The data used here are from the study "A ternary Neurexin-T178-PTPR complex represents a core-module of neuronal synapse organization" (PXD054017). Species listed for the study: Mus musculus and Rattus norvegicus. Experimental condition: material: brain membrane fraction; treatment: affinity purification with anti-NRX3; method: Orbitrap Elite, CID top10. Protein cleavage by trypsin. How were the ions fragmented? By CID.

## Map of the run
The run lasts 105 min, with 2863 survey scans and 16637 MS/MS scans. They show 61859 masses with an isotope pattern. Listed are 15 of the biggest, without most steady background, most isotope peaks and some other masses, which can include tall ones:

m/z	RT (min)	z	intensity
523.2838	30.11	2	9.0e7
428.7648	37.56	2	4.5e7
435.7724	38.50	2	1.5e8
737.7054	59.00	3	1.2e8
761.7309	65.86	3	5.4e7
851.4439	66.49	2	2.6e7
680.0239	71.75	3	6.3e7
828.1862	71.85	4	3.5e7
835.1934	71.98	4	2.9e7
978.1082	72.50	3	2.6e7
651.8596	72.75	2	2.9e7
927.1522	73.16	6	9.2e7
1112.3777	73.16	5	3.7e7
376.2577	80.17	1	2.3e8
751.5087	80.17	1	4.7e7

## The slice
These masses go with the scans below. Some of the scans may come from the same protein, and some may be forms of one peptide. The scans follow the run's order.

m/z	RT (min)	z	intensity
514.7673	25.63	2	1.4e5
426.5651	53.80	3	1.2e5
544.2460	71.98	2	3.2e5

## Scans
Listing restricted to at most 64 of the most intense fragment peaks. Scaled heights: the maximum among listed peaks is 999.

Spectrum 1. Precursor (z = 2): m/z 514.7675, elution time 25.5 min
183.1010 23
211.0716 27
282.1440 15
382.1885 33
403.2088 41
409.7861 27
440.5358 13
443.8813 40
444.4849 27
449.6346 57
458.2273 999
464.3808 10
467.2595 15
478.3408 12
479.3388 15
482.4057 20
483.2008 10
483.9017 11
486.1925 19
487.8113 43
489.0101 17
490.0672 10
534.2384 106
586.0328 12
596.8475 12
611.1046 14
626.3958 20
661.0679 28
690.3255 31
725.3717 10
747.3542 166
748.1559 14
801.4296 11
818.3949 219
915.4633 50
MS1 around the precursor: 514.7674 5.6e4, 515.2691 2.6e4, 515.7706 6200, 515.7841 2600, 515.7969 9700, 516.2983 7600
Best hit: LPAGK(fo)MNNR (confidence 0.90)
Peak identities:
- 403.2088: y3
- 534.2384: y4
- 690.3255: y5
- 747.3542: y6
- 818.3949: y7
- 915.4633: y8
- 458.2273: y8++

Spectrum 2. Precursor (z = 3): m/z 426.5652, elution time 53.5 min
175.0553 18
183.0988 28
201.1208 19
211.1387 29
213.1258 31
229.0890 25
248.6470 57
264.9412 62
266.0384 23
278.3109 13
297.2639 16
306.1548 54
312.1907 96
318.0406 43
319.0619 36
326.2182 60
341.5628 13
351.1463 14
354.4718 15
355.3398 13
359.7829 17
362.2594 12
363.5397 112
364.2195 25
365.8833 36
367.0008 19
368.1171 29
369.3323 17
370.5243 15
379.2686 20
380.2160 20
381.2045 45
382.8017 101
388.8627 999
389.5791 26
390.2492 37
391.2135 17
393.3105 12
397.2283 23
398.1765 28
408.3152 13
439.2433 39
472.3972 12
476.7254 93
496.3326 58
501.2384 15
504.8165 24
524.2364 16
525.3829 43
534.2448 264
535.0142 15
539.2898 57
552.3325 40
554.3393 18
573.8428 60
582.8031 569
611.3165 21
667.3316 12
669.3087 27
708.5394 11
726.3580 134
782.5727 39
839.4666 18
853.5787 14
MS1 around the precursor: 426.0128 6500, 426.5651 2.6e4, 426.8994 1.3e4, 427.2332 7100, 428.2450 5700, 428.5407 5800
Best hit: LPDLIN(deam)DALHR (confidence 0.98)
Peak identities:
- 213.1258: y3++
- 248.6470: y4++
- 611.3165: y5
- 306.1548: y5++
- 726.3580: y6
- 839.4666: y7
- 582.8031: y10++
- 388.8627: y10+++
- 211.1387: b2
- 439.2433: b4
- 552.3325: b5
- 667.3316: b6
- 669.3087: int PDLIN(deam)D

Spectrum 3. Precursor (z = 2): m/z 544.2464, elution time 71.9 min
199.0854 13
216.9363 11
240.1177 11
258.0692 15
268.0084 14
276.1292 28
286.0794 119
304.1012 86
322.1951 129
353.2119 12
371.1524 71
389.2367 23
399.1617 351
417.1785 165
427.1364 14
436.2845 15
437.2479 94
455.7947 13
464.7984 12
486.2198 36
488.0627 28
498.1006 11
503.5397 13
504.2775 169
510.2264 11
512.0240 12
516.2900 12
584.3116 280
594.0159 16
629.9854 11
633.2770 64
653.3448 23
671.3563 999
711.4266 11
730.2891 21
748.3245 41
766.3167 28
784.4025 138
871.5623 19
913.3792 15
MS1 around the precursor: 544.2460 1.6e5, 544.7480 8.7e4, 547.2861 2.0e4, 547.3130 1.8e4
Best hit: (fo)-MGSISFDFR (confidence 0.70); alternatively MGS(fo)ISFDFR (confidence 0.10)
Too few site-determining ions to place the modification firmly.
Peak identities, taking the likeliest candidate:
- 322.1951: y2
- 784.4025: y6
- 304.1012: b3
- 417.1785: b4
- 766.3167: b7
- 913.3792: b8
- 286.0794: b3-H2O
- 399.1617: b4-H2O
- 486.2198: b5-H2O
- 633.2770: b6-H2O
- 748.3245: b7-H2O

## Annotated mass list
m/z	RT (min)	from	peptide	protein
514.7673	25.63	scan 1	LPAGK(fo)MNNR	Nrxn3
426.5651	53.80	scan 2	LPDLIN(deam)DALHR	Nrxn3
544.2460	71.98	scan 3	(fo)-MGSISFDFR (site uncertain)	Nrxn3

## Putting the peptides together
- Scans 1, 2 and 3: 3 peptides of Neurexin-3 (Nrxn3, Q6P9K9). These scans cover residues 468-476, 1028-1038 and 1424-1432 of its 1571 residues.